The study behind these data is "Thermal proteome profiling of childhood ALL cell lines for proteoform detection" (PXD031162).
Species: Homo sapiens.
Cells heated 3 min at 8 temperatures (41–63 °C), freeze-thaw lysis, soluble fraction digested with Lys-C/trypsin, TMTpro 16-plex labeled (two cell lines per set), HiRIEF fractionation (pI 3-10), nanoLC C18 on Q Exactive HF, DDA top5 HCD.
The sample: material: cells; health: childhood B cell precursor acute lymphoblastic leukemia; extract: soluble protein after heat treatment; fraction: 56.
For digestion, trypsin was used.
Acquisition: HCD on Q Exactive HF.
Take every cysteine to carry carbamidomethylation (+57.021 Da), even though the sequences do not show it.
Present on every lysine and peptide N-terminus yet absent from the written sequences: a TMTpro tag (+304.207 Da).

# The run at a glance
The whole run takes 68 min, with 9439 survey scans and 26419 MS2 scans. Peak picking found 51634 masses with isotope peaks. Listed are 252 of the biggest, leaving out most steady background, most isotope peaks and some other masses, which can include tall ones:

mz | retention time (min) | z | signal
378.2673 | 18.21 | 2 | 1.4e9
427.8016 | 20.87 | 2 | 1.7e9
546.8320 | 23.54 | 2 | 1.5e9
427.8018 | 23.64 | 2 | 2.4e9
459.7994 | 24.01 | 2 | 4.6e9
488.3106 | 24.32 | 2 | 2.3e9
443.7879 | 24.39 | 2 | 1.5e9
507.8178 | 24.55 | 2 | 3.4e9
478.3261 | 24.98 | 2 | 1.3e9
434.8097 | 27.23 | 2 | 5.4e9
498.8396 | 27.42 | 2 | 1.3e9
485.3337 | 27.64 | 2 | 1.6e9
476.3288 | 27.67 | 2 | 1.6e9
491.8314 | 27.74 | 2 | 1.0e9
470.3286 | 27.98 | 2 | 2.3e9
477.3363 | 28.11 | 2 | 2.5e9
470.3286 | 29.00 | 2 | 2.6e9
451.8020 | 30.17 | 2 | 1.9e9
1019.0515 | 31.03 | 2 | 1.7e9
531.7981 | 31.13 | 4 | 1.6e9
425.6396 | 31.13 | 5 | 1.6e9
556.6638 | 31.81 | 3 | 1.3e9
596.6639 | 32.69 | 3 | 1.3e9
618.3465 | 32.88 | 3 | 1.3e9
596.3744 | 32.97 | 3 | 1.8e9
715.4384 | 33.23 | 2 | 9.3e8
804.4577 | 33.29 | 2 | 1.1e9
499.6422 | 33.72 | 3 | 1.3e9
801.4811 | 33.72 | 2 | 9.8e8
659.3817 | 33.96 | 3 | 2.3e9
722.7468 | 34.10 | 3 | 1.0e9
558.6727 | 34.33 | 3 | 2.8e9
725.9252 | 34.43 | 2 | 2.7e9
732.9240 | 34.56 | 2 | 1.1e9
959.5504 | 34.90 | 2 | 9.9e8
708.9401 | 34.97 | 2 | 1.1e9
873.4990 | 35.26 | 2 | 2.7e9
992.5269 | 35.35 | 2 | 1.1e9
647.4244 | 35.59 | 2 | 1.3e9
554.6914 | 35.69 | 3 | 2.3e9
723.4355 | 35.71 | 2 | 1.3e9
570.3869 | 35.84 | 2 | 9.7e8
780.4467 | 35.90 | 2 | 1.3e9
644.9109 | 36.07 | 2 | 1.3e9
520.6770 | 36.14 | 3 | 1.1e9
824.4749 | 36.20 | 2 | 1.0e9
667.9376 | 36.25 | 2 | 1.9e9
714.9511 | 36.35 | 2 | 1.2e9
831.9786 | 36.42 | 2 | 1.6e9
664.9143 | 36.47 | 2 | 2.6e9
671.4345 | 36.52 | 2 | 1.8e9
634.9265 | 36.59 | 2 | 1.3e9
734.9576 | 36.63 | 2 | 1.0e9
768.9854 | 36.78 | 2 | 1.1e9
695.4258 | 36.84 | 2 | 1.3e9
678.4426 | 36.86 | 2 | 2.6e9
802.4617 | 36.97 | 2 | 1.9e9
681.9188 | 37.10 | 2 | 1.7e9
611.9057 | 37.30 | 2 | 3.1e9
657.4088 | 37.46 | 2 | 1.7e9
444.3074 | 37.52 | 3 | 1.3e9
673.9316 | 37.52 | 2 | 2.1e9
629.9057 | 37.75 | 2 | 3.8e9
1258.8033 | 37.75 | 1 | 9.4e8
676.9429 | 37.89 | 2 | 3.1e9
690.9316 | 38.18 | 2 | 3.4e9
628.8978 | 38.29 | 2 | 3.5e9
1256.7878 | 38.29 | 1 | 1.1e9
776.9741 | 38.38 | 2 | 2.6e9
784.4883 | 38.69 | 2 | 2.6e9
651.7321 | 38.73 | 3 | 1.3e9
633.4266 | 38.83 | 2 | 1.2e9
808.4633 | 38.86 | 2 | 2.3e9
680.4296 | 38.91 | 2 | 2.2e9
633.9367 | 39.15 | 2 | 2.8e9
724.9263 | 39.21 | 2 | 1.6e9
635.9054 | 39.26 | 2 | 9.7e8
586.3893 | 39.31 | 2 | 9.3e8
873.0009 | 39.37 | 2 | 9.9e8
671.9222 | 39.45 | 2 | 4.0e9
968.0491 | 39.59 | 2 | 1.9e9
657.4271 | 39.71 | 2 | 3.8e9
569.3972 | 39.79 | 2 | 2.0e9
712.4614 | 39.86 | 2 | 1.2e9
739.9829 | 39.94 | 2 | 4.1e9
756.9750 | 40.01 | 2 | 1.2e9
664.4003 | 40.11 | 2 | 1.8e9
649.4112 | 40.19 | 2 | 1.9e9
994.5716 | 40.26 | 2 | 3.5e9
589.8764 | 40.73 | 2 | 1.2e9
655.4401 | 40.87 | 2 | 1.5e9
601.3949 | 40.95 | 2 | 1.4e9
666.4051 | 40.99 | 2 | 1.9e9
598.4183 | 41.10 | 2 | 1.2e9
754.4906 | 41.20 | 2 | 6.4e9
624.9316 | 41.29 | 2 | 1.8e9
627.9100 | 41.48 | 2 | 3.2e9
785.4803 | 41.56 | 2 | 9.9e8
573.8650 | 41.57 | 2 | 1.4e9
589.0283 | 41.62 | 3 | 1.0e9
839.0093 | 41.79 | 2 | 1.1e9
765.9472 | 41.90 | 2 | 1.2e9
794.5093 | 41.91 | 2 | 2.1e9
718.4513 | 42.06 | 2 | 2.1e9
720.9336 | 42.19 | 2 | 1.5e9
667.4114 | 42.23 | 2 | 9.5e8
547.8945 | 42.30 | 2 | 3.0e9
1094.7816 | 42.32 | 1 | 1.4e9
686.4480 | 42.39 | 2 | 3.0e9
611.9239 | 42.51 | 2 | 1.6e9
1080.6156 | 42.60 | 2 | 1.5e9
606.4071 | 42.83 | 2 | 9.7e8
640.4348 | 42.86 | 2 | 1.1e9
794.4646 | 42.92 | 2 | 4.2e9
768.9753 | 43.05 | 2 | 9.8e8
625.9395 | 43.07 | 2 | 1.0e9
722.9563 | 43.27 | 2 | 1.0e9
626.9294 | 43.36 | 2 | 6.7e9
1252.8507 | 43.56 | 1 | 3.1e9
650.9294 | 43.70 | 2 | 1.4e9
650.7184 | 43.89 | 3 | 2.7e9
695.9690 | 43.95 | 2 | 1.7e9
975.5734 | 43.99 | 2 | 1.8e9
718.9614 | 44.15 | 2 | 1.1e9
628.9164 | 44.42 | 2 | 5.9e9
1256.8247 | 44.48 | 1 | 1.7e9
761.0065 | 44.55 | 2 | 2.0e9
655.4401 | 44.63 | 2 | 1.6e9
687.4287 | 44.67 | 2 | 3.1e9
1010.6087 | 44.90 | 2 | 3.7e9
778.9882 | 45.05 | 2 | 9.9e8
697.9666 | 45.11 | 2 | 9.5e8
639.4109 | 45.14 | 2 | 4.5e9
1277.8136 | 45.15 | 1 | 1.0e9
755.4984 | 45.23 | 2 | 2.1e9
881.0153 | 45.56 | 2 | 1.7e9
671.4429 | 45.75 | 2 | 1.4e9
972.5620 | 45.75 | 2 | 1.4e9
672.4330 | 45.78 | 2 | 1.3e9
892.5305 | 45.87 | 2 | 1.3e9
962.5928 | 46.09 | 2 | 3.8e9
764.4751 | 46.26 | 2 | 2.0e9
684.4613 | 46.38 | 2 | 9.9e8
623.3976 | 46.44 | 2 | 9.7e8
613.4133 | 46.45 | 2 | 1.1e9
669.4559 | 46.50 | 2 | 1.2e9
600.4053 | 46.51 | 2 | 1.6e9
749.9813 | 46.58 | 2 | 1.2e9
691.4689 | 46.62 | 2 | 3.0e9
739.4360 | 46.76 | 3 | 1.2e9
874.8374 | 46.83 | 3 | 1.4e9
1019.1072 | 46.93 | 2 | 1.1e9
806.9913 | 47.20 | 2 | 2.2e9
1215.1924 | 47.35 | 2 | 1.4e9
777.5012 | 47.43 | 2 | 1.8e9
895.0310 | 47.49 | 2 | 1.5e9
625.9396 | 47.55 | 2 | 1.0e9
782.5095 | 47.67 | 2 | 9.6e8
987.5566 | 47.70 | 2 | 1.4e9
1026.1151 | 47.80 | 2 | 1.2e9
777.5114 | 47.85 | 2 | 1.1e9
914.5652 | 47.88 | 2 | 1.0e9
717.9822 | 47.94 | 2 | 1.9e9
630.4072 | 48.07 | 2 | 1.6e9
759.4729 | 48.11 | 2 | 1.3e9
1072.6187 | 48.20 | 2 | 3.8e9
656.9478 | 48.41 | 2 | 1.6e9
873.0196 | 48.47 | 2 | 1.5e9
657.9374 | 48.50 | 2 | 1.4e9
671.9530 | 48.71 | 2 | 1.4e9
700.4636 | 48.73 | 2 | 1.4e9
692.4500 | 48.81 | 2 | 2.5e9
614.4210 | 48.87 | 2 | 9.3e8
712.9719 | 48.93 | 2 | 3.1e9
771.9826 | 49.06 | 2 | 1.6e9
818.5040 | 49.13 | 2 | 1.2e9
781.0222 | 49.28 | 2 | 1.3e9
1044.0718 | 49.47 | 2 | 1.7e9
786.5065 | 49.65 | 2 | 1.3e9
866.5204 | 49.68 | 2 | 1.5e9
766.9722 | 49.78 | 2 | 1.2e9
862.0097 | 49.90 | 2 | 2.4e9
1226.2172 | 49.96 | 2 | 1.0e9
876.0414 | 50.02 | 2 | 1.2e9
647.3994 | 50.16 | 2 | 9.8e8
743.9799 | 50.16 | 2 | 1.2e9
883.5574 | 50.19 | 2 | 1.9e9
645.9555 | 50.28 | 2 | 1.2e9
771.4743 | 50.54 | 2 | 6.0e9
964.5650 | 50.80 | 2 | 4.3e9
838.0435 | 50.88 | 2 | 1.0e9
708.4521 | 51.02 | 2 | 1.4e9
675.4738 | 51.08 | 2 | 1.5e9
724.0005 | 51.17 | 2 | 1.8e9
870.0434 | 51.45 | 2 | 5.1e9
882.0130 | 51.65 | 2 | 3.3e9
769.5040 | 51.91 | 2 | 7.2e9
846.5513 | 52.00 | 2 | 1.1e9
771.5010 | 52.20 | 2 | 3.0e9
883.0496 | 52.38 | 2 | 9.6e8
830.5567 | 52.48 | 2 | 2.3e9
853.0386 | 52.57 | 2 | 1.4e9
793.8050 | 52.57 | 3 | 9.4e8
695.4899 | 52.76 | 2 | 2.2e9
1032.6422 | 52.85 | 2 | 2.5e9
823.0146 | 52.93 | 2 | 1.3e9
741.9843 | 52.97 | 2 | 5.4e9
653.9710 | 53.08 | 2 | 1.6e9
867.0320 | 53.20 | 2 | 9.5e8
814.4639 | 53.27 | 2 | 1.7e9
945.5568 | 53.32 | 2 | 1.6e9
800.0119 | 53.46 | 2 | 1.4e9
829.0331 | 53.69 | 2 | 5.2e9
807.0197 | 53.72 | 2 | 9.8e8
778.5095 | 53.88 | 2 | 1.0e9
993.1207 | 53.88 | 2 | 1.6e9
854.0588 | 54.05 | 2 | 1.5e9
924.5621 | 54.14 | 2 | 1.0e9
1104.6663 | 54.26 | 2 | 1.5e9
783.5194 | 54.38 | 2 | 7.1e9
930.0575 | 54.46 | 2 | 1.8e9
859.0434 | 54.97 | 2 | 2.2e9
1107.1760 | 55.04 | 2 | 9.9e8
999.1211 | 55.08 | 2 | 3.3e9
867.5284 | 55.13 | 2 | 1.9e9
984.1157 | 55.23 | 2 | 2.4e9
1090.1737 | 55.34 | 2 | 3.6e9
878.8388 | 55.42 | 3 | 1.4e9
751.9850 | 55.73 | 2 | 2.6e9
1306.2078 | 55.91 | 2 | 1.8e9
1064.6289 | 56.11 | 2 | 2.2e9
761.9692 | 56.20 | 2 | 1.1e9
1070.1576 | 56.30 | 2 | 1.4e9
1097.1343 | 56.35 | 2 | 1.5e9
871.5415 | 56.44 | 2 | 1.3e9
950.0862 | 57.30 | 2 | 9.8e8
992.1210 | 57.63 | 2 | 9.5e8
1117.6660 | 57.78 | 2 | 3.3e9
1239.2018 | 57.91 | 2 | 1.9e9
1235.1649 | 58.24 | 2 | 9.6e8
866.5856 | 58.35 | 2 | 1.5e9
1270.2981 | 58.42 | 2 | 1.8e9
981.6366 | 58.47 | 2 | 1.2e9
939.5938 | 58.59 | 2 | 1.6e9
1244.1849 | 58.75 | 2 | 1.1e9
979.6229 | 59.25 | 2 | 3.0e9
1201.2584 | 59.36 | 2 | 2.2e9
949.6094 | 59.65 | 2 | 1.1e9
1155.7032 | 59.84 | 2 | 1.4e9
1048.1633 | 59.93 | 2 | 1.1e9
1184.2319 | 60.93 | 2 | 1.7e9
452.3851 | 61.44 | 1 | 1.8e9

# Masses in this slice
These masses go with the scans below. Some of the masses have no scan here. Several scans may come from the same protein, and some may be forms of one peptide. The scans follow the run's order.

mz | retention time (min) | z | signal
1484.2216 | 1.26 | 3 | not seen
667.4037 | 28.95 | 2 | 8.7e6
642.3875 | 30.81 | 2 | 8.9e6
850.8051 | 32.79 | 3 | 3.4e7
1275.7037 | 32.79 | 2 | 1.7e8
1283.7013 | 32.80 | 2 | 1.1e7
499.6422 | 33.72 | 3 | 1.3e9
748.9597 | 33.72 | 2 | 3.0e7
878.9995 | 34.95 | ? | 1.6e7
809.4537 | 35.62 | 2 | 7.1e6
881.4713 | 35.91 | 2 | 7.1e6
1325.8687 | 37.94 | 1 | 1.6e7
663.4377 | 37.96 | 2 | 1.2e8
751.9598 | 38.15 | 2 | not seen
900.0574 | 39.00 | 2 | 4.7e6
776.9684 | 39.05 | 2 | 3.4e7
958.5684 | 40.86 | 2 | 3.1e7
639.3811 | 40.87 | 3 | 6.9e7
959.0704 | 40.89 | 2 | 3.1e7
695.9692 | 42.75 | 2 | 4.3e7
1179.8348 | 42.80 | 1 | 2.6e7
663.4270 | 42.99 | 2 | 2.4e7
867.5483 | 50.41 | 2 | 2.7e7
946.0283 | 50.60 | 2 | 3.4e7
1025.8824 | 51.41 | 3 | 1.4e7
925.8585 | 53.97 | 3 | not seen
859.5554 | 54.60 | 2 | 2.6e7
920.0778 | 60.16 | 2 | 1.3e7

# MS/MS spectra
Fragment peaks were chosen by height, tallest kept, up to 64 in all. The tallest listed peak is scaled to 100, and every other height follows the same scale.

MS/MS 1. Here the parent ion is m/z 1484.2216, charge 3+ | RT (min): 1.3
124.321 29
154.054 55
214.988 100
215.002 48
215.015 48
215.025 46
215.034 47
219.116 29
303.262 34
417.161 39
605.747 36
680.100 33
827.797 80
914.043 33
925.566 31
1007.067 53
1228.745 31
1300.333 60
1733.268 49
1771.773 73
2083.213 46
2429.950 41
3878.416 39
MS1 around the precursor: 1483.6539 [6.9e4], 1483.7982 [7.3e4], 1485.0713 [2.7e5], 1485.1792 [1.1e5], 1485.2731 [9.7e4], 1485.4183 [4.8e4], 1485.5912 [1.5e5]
Putative peptide: not identified

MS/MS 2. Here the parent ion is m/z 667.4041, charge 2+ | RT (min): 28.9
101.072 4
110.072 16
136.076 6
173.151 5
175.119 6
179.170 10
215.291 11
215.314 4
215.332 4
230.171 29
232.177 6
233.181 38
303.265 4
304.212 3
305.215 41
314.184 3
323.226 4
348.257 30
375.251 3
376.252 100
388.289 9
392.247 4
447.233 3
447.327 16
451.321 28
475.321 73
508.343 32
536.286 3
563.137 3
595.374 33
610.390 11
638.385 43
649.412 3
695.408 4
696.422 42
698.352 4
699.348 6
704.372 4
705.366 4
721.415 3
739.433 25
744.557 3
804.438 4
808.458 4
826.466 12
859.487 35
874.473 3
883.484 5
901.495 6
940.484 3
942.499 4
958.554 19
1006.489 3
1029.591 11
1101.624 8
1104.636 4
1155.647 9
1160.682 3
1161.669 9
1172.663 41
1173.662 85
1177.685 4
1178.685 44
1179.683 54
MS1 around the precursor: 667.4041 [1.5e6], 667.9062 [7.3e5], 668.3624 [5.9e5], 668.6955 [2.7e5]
Putative peptide: AVYTSGK (99%)
Source protein: DNA replication licensing factor MCM6 (MCM6, Q14566)
Assignments: 376.25 b1 | 475.32 b2 | 638.39 b3 | 696.42 y4 | 305.22 cleaved tag | 859.49 y5 | 595.37 y3 | 508.34 y2 | 348.26 a1 | 451.32 y1 | 739.43 b4 | 958.55 y6 | 447.33 a2 | 826.47 b5 | 610.39 a3 | 136.08 imm(Y) | 883.48 b6 | 808.46 b5-H2O | 721.42 b4-H2O

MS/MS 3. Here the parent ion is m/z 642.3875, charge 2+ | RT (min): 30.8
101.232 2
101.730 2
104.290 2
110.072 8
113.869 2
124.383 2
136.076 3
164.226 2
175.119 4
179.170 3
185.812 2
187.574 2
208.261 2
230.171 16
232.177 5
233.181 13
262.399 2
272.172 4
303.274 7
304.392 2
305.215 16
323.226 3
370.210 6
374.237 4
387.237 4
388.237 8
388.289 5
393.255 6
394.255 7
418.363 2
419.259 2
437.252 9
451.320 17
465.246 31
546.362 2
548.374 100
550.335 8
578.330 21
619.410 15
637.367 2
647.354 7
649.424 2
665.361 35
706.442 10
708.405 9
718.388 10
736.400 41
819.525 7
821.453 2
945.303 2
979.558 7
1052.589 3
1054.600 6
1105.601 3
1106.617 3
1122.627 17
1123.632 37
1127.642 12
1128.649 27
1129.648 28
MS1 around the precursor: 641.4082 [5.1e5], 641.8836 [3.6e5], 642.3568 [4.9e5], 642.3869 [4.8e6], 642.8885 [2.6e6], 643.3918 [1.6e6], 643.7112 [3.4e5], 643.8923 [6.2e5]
Putative peptide: no peptide assigned

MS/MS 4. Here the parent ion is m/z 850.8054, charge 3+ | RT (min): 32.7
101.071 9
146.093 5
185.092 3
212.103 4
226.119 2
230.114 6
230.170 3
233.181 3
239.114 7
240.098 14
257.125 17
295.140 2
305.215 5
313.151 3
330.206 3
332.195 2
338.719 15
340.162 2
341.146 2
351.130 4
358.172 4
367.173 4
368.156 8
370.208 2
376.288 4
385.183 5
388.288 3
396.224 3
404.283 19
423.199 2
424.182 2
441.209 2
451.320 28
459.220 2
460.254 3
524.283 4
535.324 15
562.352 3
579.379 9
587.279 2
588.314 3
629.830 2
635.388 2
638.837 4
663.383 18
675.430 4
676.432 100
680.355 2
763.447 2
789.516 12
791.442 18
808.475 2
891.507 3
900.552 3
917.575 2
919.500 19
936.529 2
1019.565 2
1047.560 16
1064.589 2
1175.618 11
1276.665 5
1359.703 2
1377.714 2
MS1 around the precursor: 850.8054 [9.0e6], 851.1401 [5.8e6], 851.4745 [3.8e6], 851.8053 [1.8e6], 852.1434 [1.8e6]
Putative peptide: VMQQQQQTTQQQLPQK (99%)
Source protein: Splicing factor 3A subunit 1 (SF3A1, Q15459)
Assignments: 676.43 y3 | 451.32 y1 | 919.50 b5 | 404.28 b1 | 791.44 b4 | 663.38 b3 | 257.13 internal QQ | 1047.56 b6 | 535.32 b2 | 338.72 y3 2+ | 789.52 y4 | 1175.62 b7 | 101.07 imm(Q) | 579.38 y2 | 230.11 internal QT | 1276.67 b8 | 305.22 cleaved tag | 385.18 internal QQQ | 376.29 a1 | 212.10 internal QT-H2O | 358.17 internal QQT | 562.35 y2-NH3 | 330.21 y3-NH3 2+ | 891.51 a5 | 900.55 y5-NH3 | 917.58 y5 | 226.12 internal PQ | 1377.71 b9 | 459.22 internal QQTT | 340.16 internal QQT-H2O | 635.39 a3 | 1019.57 a6 | 763.45 a4 | 370.21 internal QQL | 1359.70 b9-H2O

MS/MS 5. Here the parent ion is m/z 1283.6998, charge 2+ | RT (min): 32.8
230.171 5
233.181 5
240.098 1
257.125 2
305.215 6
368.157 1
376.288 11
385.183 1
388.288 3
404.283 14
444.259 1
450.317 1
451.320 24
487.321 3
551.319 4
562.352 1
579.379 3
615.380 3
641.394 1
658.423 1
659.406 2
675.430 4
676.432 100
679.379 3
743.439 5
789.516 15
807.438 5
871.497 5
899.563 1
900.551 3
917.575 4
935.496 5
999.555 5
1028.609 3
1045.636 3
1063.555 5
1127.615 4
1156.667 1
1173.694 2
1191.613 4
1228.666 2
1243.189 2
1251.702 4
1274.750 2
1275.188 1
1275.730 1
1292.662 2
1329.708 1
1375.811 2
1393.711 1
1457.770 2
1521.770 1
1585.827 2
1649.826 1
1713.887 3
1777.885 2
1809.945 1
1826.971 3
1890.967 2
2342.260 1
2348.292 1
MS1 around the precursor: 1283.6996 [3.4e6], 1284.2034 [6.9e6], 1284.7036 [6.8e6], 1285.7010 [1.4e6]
Against scan 4, the neutral mass is about 15.99 Da heavier. Shared peaks include scan 4's b1, y1, y2, y3, y4 and y5. Shifted by that mass: scan 4's b2 to 551.32, b3 to 679.38, b4 to 807.44, b5 to 935.50, b6 to 1063.56.
Putative peptide: VM[+15.9949]QQQQQTTQQQLPQK (99%)
Source protein: Splicing factor 3A subunit 1 (SF3A1, Q15459)
Assignments: 676.43 y3 | 451.32 y1 | 789.52 y4 | 404.28 b1 | 376.29 a1 | 305.22 cleaved tag | 999.56 b6-CH4SO | 807.44 b4 | 935.50 b5 | 871.50 b5-CH4SO | 743.44 b4-CH4SO | 1063.56 b6 | 1127.62 b7-CH4SO | 551.32 b2 | 1251.70 precursor-CH4SO 2+ | 917.58 y5 | 1191.61 b7 | 579.38 y2 | 679.38 b3 | 615.38 b3-CH4SO | 487.32 b2-CH4SO | 1045.64 y6 | 900.55 y5-NH3 | 1826.97 b13-CH4SO | 1713.89 b12-CH4SO | 1028.61 y6-NH3 | 257.13 internal QQ | 1228.67 b8-CH4SO | 1292.66 b8 | 1274.75 y8 | 1173.69 y7 | 1457.77 b10-CH4SO | 1585.83 b11-CH4SO | 1890.97 b13 | 659.41 y3-NH3 | 1777.89 b12 | 658.42 y3-H2O | 1521.77 b10 | 1329.71 b9-CH4SO | 1275.19 precursor-NH3 2+ | 1393.71 b9 | 562.35 y2-NH3 | 1156.67 y7-NH3 | 385.18 internal QQQ | 1649.83 b11

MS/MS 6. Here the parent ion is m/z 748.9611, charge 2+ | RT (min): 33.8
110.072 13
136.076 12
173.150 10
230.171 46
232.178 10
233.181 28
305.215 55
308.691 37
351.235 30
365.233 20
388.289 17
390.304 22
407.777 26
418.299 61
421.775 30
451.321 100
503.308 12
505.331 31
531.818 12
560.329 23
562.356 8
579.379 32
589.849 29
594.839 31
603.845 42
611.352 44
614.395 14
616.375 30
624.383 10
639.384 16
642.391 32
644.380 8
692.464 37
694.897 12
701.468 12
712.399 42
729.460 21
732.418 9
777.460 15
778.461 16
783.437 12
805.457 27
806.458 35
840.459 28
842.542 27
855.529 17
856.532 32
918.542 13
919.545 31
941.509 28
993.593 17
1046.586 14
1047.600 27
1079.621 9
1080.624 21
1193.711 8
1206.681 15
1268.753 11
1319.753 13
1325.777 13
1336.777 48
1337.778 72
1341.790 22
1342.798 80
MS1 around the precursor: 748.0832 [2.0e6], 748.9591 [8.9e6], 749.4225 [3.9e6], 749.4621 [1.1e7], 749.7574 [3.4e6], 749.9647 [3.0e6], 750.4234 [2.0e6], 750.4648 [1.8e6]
Putative peptide: LSHYLQK (99%)
Source protein: CTP synthase 1 (CTPS1, P17812)
Assignments: 451.32 y1 | 418.30 b1 | 305.22 cleaved tag | 692.46 y3 | 642.39 b3 | 579.38 y2 | 505.33 b2 | 805.46 b4 | 390.30 a1 | 855.53 y4 | 777.46 a4 | 614.40 a3 | 918.54 b5 | 110.07 imm(H) | 136.08 imm(Y) | 624.38 b3-H2O | 1079.62 y6 | 562.36 y2-NH3

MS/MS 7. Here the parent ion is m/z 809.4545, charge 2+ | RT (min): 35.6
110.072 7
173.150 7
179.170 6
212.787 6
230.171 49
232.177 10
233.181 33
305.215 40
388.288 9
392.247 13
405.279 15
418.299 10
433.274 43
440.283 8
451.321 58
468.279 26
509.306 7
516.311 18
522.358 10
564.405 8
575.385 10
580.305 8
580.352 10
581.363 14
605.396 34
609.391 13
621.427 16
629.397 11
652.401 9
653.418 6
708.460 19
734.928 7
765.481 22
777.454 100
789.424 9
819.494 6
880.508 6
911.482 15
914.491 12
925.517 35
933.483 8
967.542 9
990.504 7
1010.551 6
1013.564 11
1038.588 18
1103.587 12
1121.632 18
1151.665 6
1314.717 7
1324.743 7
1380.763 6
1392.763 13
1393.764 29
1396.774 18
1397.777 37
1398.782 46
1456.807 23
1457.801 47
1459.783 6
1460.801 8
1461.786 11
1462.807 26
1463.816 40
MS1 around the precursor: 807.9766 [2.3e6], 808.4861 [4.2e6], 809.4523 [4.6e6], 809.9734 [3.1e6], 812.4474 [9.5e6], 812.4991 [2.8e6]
Putative peptide: QM[+15.9949]ICGSGLK (99%)
Source protein: Acetyl-CoA acetyltransferase, cytosolic (ACAT2, Q9BWD1)
Assignments: 777.45 precursor-CH4SO 2+ | 451.32 y1 | 433.27 b1 | 305.22 cleaved tag | 925.52 y6 | 765.48 y5 | 708.46 y4 | 1121.63 y8-CH4SO | 1038.59 y7 | 516.31 b2-CH4SO | 621.43 y3 | 405.28 a1 | 1103.59 b8-CH4SO | 629.40 b3-CH4SO | 789.42 b4-CH4SO | 580.31 b2 | 933.48 b6-CH4SO | 564.41 y2 | 990.50 b7-CH4SO

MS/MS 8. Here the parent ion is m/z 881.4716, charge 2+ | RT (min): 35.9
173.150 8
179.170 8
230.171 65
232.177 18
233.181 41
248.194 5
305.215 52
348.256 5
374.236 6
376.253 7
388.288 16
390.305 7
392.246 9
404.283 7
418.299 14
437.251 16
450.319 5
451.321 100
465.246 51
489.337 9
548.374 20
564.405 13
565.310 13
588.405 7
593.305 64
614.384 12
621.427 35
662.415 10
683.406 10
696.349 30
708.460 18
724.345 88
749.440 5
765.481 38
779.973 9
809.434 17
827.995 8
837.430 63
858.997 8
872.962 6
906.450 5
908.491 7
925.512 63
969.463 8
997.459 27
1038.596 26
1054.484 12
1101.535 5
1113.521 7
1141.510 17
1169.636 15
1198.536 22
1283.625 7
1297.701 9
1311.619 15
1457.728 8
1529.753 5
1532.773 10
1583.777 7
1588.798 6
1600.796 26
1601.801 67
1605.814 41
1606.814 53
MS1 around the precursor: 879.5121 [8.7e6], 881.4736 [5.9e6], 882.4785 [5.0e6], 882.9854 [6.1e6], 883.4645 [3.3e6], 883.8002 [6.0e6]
Against scan 7, this peptide measures about 144.03 Da heavier. Recurring here: that scan's y1, y2, y3, y4, y5, y6 and y7. Shifted by that mass: scan 7's b2 to 724.35 (b3 here).
Putative peptide: CQMICGSGLK (99%)
Source protein: Acetyl-CoA acetyltransferase, cytosolic (ACAT2, Q9BWD1)
Assignments: 451.32 y1 | 724.35 b3 | 593.31 b2 | 837.43 b4 | 925.51 y6 | 305.22 cleaved tag | 465.25 b1 | 765.48 y5 | 621.43 y3 | 696.35 a3 | 997.46 b5 | 1038.60 y7 | 1198.54 b8 | 708.46 y4 | 1141.51 b7 | 809.43 a4 | 437.25 a1 | 1169.64 y8 | 1311.62 b9 | 565.31 a2 | 564.41 y2 | 1054.48 b6 | 1297.70 y9 | 969.46 a5 | 1283.63 a9 | 908.49 y6-NH3 | 1113.52 a7 | 374.24 y5-H2O 2+ | 872.96 precursor-NH3 2+

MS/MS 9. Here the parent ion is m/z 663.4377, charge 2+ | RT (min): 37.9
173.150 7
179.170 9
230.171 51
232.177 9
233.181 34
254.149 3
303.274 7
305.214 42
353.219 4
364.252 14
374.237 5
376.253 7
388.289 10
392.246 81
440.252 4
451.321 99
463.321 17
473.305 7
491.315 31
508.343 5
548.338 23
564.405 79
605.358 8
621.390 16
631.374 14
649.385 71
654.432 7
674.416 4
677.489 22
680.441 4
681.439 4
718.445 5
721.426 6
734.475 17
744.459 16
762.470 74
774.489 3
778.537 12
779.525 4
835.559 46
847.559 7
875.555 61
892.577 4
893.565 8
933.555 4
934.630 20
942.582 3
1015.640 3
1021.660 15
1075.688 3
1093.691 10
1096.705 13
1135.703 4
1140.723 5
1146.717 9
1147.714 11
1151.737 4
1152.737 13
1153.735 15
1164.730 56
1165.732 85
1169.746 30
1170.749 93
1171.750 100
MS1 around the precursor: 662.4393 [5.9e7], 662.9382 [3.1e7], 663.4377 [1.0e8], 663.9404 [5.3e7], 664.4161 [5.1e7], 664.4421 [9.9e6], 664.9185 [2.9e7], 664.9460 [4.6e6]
Putative peptide: SVGTILK (99%)
Source protein: CTP synthase 1 (CTPS1, P17812)
Assignments: 451.32 y1 | 392.25 b1 | 564.41 y2 | 762.47 b5 | 649.39 b4 | 875.56 b6 | 835.56 y5 | 305.21 cleaved tag | 491.32 b2 | 548.34 b3 | 677.49 y3 | 934.63 y6 | 463.32 a2 | 734.48 a5 | 621.39 a4 | 744.46 b5-H2O | 364.25 a1 | 631.37 b4-H2O | 778.54 y4 | 473.31 b2-H2O | 654.43 precursor-H2O 2+ | 847.56 a6

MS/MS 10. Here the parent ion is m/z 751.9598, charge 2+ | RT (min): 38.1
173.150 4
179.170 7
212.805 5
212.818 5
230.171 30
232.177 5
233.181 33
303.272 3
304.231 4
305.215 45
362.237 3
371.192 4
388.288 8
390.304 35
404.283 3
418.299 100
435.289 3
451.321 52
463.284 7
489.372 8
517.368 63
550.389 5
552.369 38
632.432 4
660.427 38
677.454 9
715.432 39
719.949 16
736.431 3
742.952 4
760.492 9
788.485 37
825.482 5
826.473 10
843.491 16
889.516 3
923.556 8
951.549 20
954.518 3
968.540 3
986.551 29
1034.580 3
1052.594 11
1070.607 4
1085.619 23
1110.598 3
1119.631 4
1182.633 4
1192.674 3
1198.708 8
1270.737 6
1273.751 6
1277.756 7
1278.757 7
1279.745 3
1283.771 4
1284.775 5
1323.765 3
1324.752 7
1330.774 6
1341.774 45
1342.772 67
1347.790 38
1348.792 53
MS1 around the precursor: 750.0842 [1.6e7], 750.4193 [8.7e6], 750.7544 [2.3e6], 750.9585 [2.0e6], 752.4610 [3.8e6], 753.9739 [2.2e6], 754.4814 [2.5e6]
Putative peptide: LVE[+14.0157]QYTK (90%)
Source protein: Splicing factor 3A subunit 1 (SF3A1, Q15459)
Assignments: 418.30 b1 | 517.37 b2 | 451.32 y1 | 305.22 cleaved tag | 715.43 y3 | 552.37 y2 | 660.43 b3 | 788.49 b4 | 390.30 a1 | 986.55 y5 | 1085.62 y6 | 951.55 b5 | 843.49 y4 | 1052.59 b6 | 760.49 a4 | 923.56 a5 | 489.37 a2 | 825.48 y4-H2O | 742.95 precursor-H2O 2+ | 632.43 a3 | 371.19 internal VE[+14.0157]Q | 1034.58 b6-H2O | 968.54 y5-H2O

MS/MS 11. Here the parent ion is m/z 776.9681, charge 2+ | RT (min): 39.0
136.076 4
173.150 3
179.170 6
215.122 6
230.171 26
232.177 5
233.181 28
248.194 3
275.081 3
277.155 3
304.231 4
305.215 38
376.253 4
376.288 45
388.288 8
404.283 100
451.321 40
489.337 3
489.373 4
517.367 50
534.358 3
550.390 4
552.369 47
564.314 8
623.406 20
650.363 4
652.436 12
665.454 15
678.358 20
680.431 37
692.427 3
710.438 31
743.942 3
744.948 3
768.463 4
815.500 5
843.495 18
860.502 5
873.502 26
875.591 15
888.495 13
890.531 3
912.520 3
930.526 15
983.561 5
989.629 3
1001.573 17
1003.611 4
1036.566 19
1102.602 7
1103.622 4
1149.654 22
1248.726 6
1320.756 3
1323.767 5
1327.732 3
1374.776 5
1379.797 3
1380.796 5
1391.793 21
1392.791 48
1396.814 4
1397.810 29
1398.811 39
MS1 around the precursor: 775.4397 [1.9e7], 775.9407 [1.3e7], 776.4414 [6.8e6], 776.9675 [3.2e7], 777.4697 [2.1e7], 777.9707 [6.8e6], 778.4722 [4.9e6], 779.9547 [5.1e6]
Putative peptide: VLYYSATK (99%)
Source protein: DNA (cytosine-5)-methyltransferase 1 (DNMT1, P26358)
Assignments: 404.28 b1 | 517.37 b2 | 552.37 y2 | 376.29 a1 | 451.32 y1 | 305.22 cleaved tag | 680.43 b3 | 710.44 y4 | 873.50 y5 | 1149.65 y7 | 623.41 y3 | 1036.57 y6 | 843.50 b4 | 1001.57 b6 | 930.53 b5 | 652.44 a3 | 1102.60 b7 | 815.50 a4 | 983.56 b6-H2O | 136.08 imm(Y) | 489.37 a2 | 692.43 y4-H2O | 912.52 b5-H2O | 534.36 y2-H2O | 277.16 internal LY

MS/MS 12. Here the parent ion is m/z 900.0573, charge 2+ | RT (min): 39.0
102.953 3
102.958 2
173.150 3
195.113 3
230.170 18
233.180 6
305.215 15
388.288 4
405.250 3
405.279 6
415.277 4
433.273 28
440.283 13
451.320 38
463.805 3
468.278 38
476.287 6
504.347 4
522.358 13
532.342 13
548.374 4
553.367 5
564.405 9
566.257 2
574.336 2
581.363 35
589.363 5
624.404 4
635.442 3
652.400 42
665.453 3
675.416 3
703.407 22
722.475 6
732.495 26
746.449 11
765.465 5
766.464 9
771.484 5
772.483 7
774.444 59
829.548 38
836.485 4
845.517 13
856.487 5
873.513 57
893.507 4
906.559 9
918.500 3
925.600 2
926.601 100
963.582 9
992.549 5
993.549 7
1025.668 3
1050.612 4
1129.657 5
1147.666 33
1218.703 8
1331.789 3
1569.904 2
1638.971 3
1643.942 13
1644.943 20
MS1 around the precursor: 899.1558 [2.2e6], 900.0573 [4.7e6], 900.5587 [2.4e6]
Putative peptide: QVGNAVPPPLAK (99%)
Source protein: DNA (cytosine-5)-methyltransferase 1 (DNMT1, P26358)
Assignments: 926.60 y6 | 774.44 b5 | 873.51 b6 | 829.55 y5 | 451.32 y1 | 433.27 b1 | 732.50 y4 | 703.41 b4 | 305.22 cleaved tag | 522.36 y2 | 845.52 a6 | 532.34 b2 | 746.45 a5 | 476.29 internal PPPLA | 405.28 a1 | 589.36 b3 | 856.49 b6-NH3 | 504.35 a2 | 463.81 y6 2+ | 405.25 internal PPPL | 675.42 y11-NH3 2+ | 195.11 internal PP | 1025.67 y7 | 635.44 y3
Likely interfering peptide: YLAPSGPSGTLK (2+, m/z 900.03): 564.41 y2 | 581.36 b2 | 652.40 b3 | 665.45 y3 | 722.48 y4 | 836.49 b5 | 893.51 b6 | 906.56 y6 | 963.58 y7 | 1050.61 y8 | 1147.67 y9 | 1218.70 y10 | 1331.79 y11

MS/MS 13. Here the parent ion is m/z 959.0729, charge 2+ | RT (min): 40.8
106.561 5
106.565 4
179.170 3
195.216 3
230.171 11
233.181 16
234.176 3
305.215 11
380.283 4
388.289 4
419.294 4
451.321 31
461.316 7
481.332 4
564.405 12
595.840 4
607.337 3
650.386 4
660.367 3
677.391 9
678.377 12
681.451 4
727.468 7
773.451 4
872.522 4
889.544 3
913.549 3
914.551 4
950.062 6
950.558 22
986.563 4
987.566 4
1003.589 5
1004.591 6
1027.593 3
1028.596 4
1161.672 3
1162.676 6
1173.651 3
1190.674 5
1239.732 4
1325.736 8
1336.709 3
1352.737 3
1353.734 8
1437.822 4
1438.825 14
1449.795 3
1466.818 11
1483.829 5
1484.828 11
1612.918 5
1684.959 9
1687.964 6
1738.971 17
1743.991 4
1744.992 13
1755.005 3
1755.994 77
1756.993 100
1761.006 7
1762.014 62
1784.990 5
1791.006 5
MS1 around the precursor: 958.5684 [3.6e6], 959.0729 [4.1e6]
Putative peptide: RSELVNWYLK isolated at M+1 (99%)
Source protein: DNA replication licensing factor MCM6 (MCM6, Q14566)
Assignments: 451.32 y1 | 950.56 precursor-NH3 2+ 13C | 564.41 y2 | 305.22 cleaved tag | 677.39 b3 | 1353.73 b8 13C | 461.32 b1 | 727.47 y3 | 950.06 precursor-NH3 2+ | 1004.59 b6 13C | 1003.59 b6 | 987.57 b6-NH3 13C | 986.56 b6-NH3 | 872.52 b5-NH3 | 914.55 y4 13C | 1028.60 y5 13C | 773.45 b4-NH3 | 889.54 b5 | 660.37 b3-NH3 | 1352.74 b8 | 1027.59 y5 | 913.55 y4

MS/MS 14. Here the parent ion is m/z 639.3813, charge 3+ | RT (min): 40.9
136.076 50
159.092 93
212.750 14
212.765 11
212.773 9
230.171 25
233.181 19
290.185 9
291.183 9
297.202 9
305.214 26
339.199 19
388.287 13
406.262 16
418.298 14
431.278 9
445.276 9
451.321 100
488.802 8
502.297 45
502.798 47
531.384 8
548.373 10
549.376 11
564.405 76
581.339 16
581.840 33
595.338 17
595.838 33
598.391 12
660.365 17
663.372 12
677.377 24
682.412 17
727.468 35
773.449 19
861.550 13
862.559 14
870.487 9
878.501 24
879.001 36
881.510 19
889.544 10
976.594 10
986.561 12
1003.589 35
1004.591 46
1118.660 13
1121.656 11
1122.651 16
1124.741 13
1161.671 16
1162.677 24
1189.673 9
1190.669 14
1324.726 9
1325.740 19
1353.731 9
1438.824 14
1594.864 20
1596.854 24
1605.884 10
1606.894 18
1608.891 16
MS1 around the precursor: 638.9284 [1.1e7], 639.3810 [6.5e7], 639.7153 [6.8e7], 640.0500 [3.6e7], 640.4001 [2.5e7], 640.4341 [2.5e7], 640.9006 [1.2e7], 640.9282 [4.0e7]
Putative peptide: RSELVNWYLK (99%)
Source protein: DNA replication licensing factor MCM6 (MCM6, Q14566)
Assignments: 451.32 y1 | 159.09 imm(W) | 564.41 y2 | 136.08 imm(Y) | 502.80 b6 2+ 13C | 502.30 b6 2+ | 727.47 y3 | 1003.59 b6 | 305.21 cleaved tag | 339.20 b3 2+ | 773.45 b4-NH3 | 660.37 b3-NH3 | 595.34 b7 2+ | 1161.67 a7 | 862.56 a5 13C | 861.55 a5 | 986.56 b6-NH3 | 889.54 b5 | 445.28 b5 2+ | 1189.67 b7

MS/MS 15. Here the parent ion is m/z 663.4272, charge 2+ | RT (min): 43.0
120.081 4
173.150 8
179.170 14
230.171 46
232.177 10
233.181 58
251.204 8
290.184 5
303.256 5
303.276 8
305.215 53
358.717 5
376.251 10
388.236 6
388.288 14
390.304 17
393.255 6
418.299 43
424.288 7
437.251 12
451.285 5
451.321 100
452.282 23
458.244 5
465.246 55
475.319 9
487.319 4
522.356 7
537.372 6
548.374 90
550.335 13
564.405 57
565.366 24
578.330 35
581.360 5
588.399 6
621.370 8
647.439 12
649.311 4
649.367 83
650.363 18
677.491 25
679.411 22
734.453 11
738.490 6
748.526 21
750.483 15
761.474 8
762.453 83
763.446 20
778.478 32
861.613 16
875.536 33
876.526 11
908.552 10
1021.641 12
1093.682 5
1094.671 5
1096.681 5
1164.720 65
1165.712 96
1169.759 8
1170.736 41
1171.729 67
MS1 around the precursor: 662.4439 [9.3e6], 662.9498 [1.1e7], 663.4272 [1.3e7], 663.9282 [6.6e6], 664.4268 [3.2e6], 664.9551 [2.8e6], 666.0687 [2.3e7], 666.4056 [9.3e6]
Putative peptide: LFGGVPK (95%)
Source protein: DNA replication licensing factor MCM6 (MCM6, Q14566)
Assignments: 451.32 y1 | 548.37 y2 | 305.22 cleaved tag | 418.30 b1 | 875.54 b6 | 778.48 b5 | 565.37 b2 | 679.41 b4 | 390.30 a1 | 750.48 a5 | 647.44 y3 | 908.55 y6 | 537.37 a2 | 120.08 imm(F)

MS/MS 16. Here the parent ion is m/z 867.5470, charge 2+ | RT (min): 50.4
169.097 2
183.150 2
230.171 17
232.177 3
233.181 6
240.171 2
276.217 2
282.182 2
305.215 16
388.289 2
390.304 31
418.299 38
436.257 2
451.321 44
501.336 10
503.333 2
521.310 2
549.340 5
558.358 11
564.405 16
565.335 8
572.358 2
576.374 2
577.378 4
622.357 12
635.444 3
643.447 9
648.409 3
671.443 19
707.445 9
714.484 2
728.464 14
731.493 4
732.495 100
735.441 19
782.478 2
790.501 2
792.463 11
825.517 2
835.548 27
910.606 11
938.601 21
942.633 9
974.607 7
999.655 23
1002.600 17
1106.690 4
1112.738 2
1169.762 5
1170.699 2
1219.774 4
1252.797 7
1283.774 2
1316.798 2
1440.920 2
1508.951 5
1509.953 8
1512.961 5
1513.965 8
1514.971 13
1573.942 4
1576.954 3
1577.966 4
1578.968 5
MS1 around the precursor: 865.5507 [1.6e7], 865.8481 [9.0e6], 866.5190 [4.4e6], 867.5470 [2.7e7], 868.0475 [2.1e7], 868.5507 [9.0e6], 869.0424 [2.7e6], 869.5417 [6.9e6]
Putative peptide: IM[+15.9949]GIGPIPAIK (99%)
Source protein: Acetyl-CoA acetyltransferase, cytosolic (ACAT2, Q9BWD1)
Assignments: 732.50 y4 | 451.32 y1 | 418.30 b1 | 390.30 a1 | 835.55 precursor-CH4SO 2+ | 999.66 y7 | 938.60 b7-CH4SO | 735.44 b4 | 671.44 b4-CH4SO | 1002.60 b7 | 305.22 cleaved tag | 564.41 y2 | 728.46 b5-CH4SO | 622.36 b3 | 558.36 b3-CH4SO | 792.46 b5 | 501.34 b2-CH4SO | 942.63 y6 | 707.45 a4 | 565.34 b2 | 1252.80 y10-CH4SO | 974.61 a7 | 1169.76 y9 | 1219.77 b10-CH4SO | 1106.69 b9-CH4SO | 635.44 y3 | 1112.74 y8 | 825.52 b6-CH4SO | 1283.77 b10 | 169.10 internal PA | 714.48 y4-H2O | 1170.70 b9 | 282.18 internal IPA | 1316.80 y10

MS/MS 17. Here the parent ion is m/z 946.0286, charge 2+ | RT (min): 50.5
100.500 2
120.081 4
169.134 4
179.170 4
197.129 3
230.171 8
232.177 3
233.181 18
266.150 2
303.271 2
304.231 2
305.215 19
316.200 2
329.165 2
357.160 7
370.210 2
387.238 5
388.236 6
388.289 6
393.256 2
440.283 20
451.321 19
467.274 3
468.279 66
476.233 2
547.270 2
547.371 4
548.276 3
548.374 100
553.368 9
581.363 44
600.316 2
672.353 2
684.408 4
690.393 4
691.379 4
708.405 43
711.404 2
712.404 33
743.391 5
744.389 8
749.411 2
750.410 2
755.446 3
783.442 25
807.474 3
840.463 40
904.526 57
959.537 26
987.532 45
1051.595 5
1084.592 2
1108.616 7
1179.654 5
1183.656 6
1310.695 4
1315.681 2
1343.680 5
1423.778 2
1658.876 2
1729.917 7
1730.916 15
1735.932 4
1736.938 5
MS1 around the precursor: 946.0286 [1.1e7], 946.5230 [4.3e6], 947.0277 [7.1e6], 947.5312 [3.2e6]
Putative peptide: YIMAGFPVCPK (99%)
Source protein: 2',5'-phosphodiesterase 12 (PDE12, Q6L8Q7)
Assignments: 548.37 y2 | 468.28 b1 | 904.53 y5 | 987.53 b6 | 581.36 b2 | 708.41 y3 | 840.46 b5 | 712.40 b3 | 959.54 a6 | 783.44 b4 | 440.28 a1 | 451.32 y1 | 305.22 cleaved tag | 553.37 a2 | 1108.62 y7 | 357.16 internal PVC | 1183.66 b8 | 1179.65 y8 | 1051.60 y6 | 1343.68 b9 | 684.41 a3 | 690.39 y3-H2O | 120.08 imm(F) | 1310.70 y9 | 169.13 internal PV-CO | 691.38 y3-NH3 | 807.47 y4 | 755.45 a4 | 197.13 internal PV | 1315.68 a9 | 1423.78 y10 | 1084.59 b7

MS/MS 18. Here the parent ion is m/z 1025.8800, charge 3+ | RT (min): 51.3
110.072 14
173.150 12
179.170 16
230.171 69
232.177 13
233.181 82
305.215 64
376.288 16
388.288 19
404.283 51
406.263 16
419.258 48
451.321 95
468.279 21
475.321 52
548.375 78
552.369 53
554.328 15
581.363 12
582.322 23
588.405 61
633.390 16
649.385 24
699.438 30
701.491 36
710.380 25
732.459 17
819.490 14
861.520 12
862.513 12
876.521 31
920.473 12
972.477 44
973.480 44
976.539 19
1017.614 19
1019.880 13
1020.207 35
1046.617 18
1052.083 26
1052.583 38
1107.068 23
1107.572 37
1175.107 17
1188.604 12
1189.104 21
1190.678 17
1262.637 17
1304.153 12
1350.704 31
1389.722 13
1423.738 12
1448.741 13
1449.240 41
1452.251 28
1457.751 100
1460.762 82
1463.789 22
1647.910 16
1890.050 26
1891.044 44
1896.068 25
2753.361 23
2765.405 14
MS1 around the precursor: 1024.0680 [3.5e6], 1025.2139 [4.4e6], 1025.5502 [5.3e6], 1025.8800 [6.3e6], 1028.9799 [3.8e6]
Putative peptide: NYQFDFLRPQ[+0.9840]HSLFNYFTK isolated at M+1 (70%); or NYQFDFLRPQHSLFNYFTK isolated at M+2 (15%); or NYQFDFLRPQHSLFN[+0.9840]YFTK isolated at M+1 (5%)
The extra dalton could be deamidation or an isotope peak.
Source protein: Splicing factor 3A subunit 1 (SF3A1, Q15459)
Assignments (top candidate): 451.32 y1 | 305.22 cleaved tag | 552.37 y2 | 419.26 b1 | 973.48 b5 13C | 972.48 b5 | 1052.58 y14 2+ 13C | 1107.57 b15 2+ 13C | 699.44 y3 | 1052.08 y14 2+ | 710.38 b3 | 582.32 b2 | 1107.07 b15 2+ | 1189.10 b16 2+ 13C | 976.54 y5 | 554.33 a2 | 110.07 imm(H) | 1188.60 b16 2+

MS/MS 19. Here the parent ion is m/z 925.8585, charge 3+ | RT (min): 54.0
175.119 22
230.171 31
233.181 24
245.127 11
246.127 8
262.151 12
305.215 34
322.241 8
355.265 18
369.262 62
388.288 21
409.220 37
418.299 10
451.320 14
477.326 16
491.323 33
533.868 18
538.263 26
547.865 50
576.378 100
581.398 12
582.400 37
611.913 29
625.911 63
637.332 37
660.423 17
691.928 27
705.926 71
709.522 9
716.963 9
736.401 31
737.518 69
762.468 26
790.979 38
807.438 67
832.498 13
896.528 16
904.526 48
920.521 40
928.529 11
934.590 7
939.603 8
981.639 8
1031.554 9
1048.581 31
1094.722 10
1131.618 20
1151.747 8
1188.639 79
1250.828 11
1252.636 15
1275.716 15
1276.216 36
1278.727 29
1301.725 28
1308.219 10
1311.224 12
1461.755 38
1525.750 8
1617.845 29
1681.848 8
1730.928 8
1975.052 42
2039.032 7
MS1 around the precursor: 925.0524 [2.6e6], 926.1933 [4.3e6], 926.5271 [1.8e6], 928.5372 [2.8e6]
Putative peptide: KPFLGVCLGM[+15.9949]QLAVVEFSR (99%)
Source protein: CTP synthase 1 (CTPS1, P17812)
Assignments: 576.38 b5 2+ | 1188.64 y11-CH4SO | 705.93 b7 2+ | 737.52 b1 | 807.44 y7 | 625.91 b6 2+ | 369.26 b1 2+ | 547.87 b4 2+ | 904.53 precursor-CH4SO 3+ | 1975.05 y18-CH4SO | 920.52 y8 | 790.98 b9 2+ | 1461.76 y13-CH4SO | 637.33 y5 | 409.22 y3 | 305.22 cleaved tag | 491.32 b3 2+ | 736.40 y6 | 1048.58 y9 | 1617.85 y15-CH4SO | 1301.73 y12-CH4SO | 762.47 b8 2+ | 538.26 y4 | 175.12 y1 | 1131.62 y10-CH4SO | 1252.64 y11 | 262.15 y2 | 245.13 y2-NH3 | 928.53 b11 2+ | 1094.72 b4 | 1031.55 y9-NH3 | 709.52 a1 | 1151.75 b5 | 1525.75 y13 | 1730.93 y16-CH4SO | 981.64 b3 | 1681.85 y15 | 2039.03 y18

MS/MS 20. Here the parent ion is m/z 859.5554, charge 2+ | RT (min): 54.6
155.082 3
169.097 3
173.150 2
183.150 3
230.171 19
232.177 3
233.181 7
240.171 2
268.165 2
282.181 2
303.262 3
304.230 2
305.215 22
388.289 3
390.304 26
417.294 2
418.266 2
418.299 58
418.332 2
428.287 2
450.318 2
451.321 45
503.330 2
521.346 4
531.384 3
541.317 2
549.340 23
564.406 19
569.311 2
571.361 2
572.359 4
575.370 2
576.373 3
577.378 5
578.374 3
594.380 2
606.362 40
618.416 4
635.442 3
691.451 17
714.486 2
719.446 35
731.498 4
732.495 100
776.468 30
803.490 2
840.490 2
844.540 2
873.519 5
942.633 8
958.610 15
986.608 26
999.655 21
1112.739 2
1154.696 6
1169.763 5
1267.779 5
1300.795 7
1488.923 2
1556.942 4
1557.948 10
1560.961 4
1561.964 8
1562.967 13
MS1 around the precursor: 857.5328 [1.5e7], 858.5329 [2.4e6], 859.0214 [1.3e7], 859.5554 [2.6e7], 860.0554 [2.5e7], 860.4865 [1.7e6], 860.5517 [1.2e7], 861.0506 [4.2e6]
Compared with scan 16, this peptide measures about 15.98 Da lighter. The peaks in common include scan 16's y1, y2, y3, y4, y6, y7, y8 and y9. Shifted by that mass: scan 16's b2 to 549.34, b3 to 606.36, b4 to 719.45, b5 to 776.47, b7 to 986.61.
Putative peptide: IMGIGPIPAIK (90%)
Source protein: Acetyl-CoA acetyltransferase, cytosolic (ACAT2, Q9BWD1)
Assignments: 732.50 y4 | 418.30 b1 | 451.32 y1 | 606.36 b3 | 719.45 b4 | 776.47 b5 | 986.61 b7 | 390.30 a1 | 549.34 b2 | 305.22 cleaved tag | 999.66 y7 | 564.41 y2 | 691.45 a4 | 958.61 a7 | 942.63 y6 | 1300.80 y10 | 1154.70 b9 | 1169.76 y9 | 873.52 b6 | 1267.78 b10 | 521.35 a2 | 618.42 y3-NH3 | 169.10 internal PA | 635.44 y3 | 155.08 internal GP | 282.18 internal IPA | 714.49 y4-H2O | 1112.74 y8 | 268.17 internal IGP

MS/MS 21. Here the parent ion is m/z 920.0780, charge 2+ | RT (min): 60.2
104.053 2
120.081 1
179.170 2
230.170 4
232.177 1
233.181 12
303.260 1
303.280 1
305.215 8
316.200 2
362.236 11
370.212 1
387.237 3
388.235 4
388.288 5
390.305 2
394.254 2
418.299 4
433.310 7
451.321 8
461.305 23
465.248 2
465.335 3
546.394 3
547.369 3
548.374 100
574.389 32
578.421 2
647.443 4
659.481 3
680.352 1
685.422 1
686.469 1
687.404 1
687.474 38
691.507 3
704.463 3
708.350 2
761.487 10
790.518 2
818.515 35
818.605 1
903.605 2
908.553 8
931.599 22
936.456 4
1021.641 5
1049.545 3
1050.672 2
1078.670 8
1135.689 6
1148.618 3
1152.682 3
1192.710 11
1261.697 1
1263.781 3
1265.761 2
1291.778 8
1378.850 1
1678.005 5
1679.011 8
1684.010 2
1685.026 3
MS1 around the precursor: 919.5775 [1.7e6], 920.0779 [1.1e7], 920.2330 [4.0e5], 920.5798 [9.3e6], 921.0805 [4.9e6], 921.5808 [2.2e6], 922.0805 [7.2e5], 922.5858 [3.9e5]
Against scan 15, this peptide measures about 513.30 Da heavier. The peaks in common include that scan's y1, y2, y3 and y6. Moved by the same mass: that scan's b1 to 931.60 (b6 here), b2 to 1078.67 (b7 here), b4 to 1192.71 (b9 here), b5 to 1291.78 (b10 here).
Putative peptide: GVLLMLFGGVPK (99%)
Source protein: DNA replication licensing factor MCM6 (MCM6, Q14566)
Assignments: 548.37 y2 | 687.47 b4 | 818.52 b5 | 574.39 b3 | 461.31 b2 | 931.60 b6 | 1192.71 b9 | 362.24 b1 | 761.49 y5 | 1291.78 b10 | 451.32 y1 | 305.22 cleaved tag | 908.55 y6 | 1078.67 b7 | 433.31 a2 | 1135.69 b8 | 1021.64 y7 | 647.44 y3 | 704.46 y4 | 659.48 a4 | 1152.68 y8 | 1263.78 a10 | 546.39 a3 | 1050.67 a7 | 790.52 a5 | 1265.76 y9 | 903.61 a6 | 104.05 imm(M) | 120.08 imm(F) | 1378.85 y10

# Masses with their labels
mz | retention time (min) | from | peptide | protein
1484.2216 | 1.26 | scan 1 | unlabelled | -
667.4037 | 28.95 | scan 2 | AVYTSGK | MCM6
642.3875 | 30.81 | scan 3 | unlabelled | -
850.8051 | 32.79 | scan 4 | VMQQQQQTTQQQLPQK | SF3A1
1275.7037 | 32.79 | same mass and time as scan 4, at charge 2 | VMQQQQQTTQQQLPQK | SF3A1
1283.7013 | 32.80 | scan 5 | VM[+15.9949]QQQQQTTQQQLPQK | SF3A1
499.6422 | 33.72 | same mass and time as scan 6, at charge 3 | LSHYLQK | CTPS1
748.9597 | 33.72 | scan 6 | LSHYLQK | CTPS1
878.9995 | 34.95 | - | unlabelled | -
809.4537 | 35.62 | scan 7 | QM[+15.9949]ICGSGLK | ACAT2
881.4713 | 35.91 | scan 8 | CQMICGSGLK | ACAT2
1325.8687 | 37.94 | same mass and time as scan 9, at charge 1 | SVGTILK | CTPS1
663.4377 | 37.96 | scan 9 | SVGTILK | CTPS1
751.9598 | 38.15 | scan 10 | LVE[+14.0157]QYTK | SF3A1
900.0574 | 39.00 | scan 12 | QVGNAVPPPLAK | DNMT1
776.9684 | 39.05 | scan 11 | VLYYSATK | DNMT1
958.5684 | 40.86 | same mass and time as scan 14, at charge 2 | RSELVNWYLK | MCM6
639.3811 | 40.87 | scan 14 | RSELVNWYLK | MCM6
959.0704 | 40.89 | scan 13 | RSELVNWYLK isolated at M+1 | MCM6
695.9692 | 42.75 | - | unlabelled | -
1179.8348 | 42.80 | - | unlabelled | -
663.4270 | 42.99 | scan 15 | LFGGVPK | MCM6
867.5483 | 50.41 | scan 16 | IM[+15.9949]GIGPIPAIK | ACAT2
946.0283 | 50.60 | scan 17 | YIMAGFPVCPK | PDE12
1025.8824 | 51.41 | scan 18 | NYQFDFLRPQ[+0.9840]HSLFNYFTK isolated at M+1 (uncertain) | SF3A1
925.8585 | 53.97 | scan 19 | KPFLGVCLGM[+15.9949]QLAVVEFSR | CTPS1
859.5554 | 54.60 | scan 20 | IMGIGPIPAIK | ACAT2
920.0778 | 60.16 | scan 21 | GVLLMLFGGVPK | MCM6

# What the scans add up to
- Scans 2, 13, 14, 15 and 21: 4 peptides of DNA replication licensing factor MCM6 (MCM6, Q14566). These scans cover residues 367-378, 416-422 and 745-754 of its 821 residues.
- Scans 4, 5, 10 and 18: 3 peptides of Splicing factor 3A subunit 1 (SF3A1, Q15459). These scans cover residues 116-131 and 192-217 of its 793 residues.
- Scans 6, 9 and 19: 3 peptides of CTP synthase 1 (CTPS1, P17812). These scans cover residues 22-28, 393-411 and 551-557 of its 591 residues.
- Scans 7, 8, 16 and 20: 3 peptides of Acetyl-CoA acetyltransferase, cytosolic (ACAT2, Q9BWD1). These scans cover residues 88-97 and 292-302 of its 397 residues.
- Scans 11 and 12: 2 peptides of DNA (cytosine-5)-methyltransferase 1 (DNMT1, P26358). These scans cover residues 921-928 and 1575-1586 of its 1616 residues.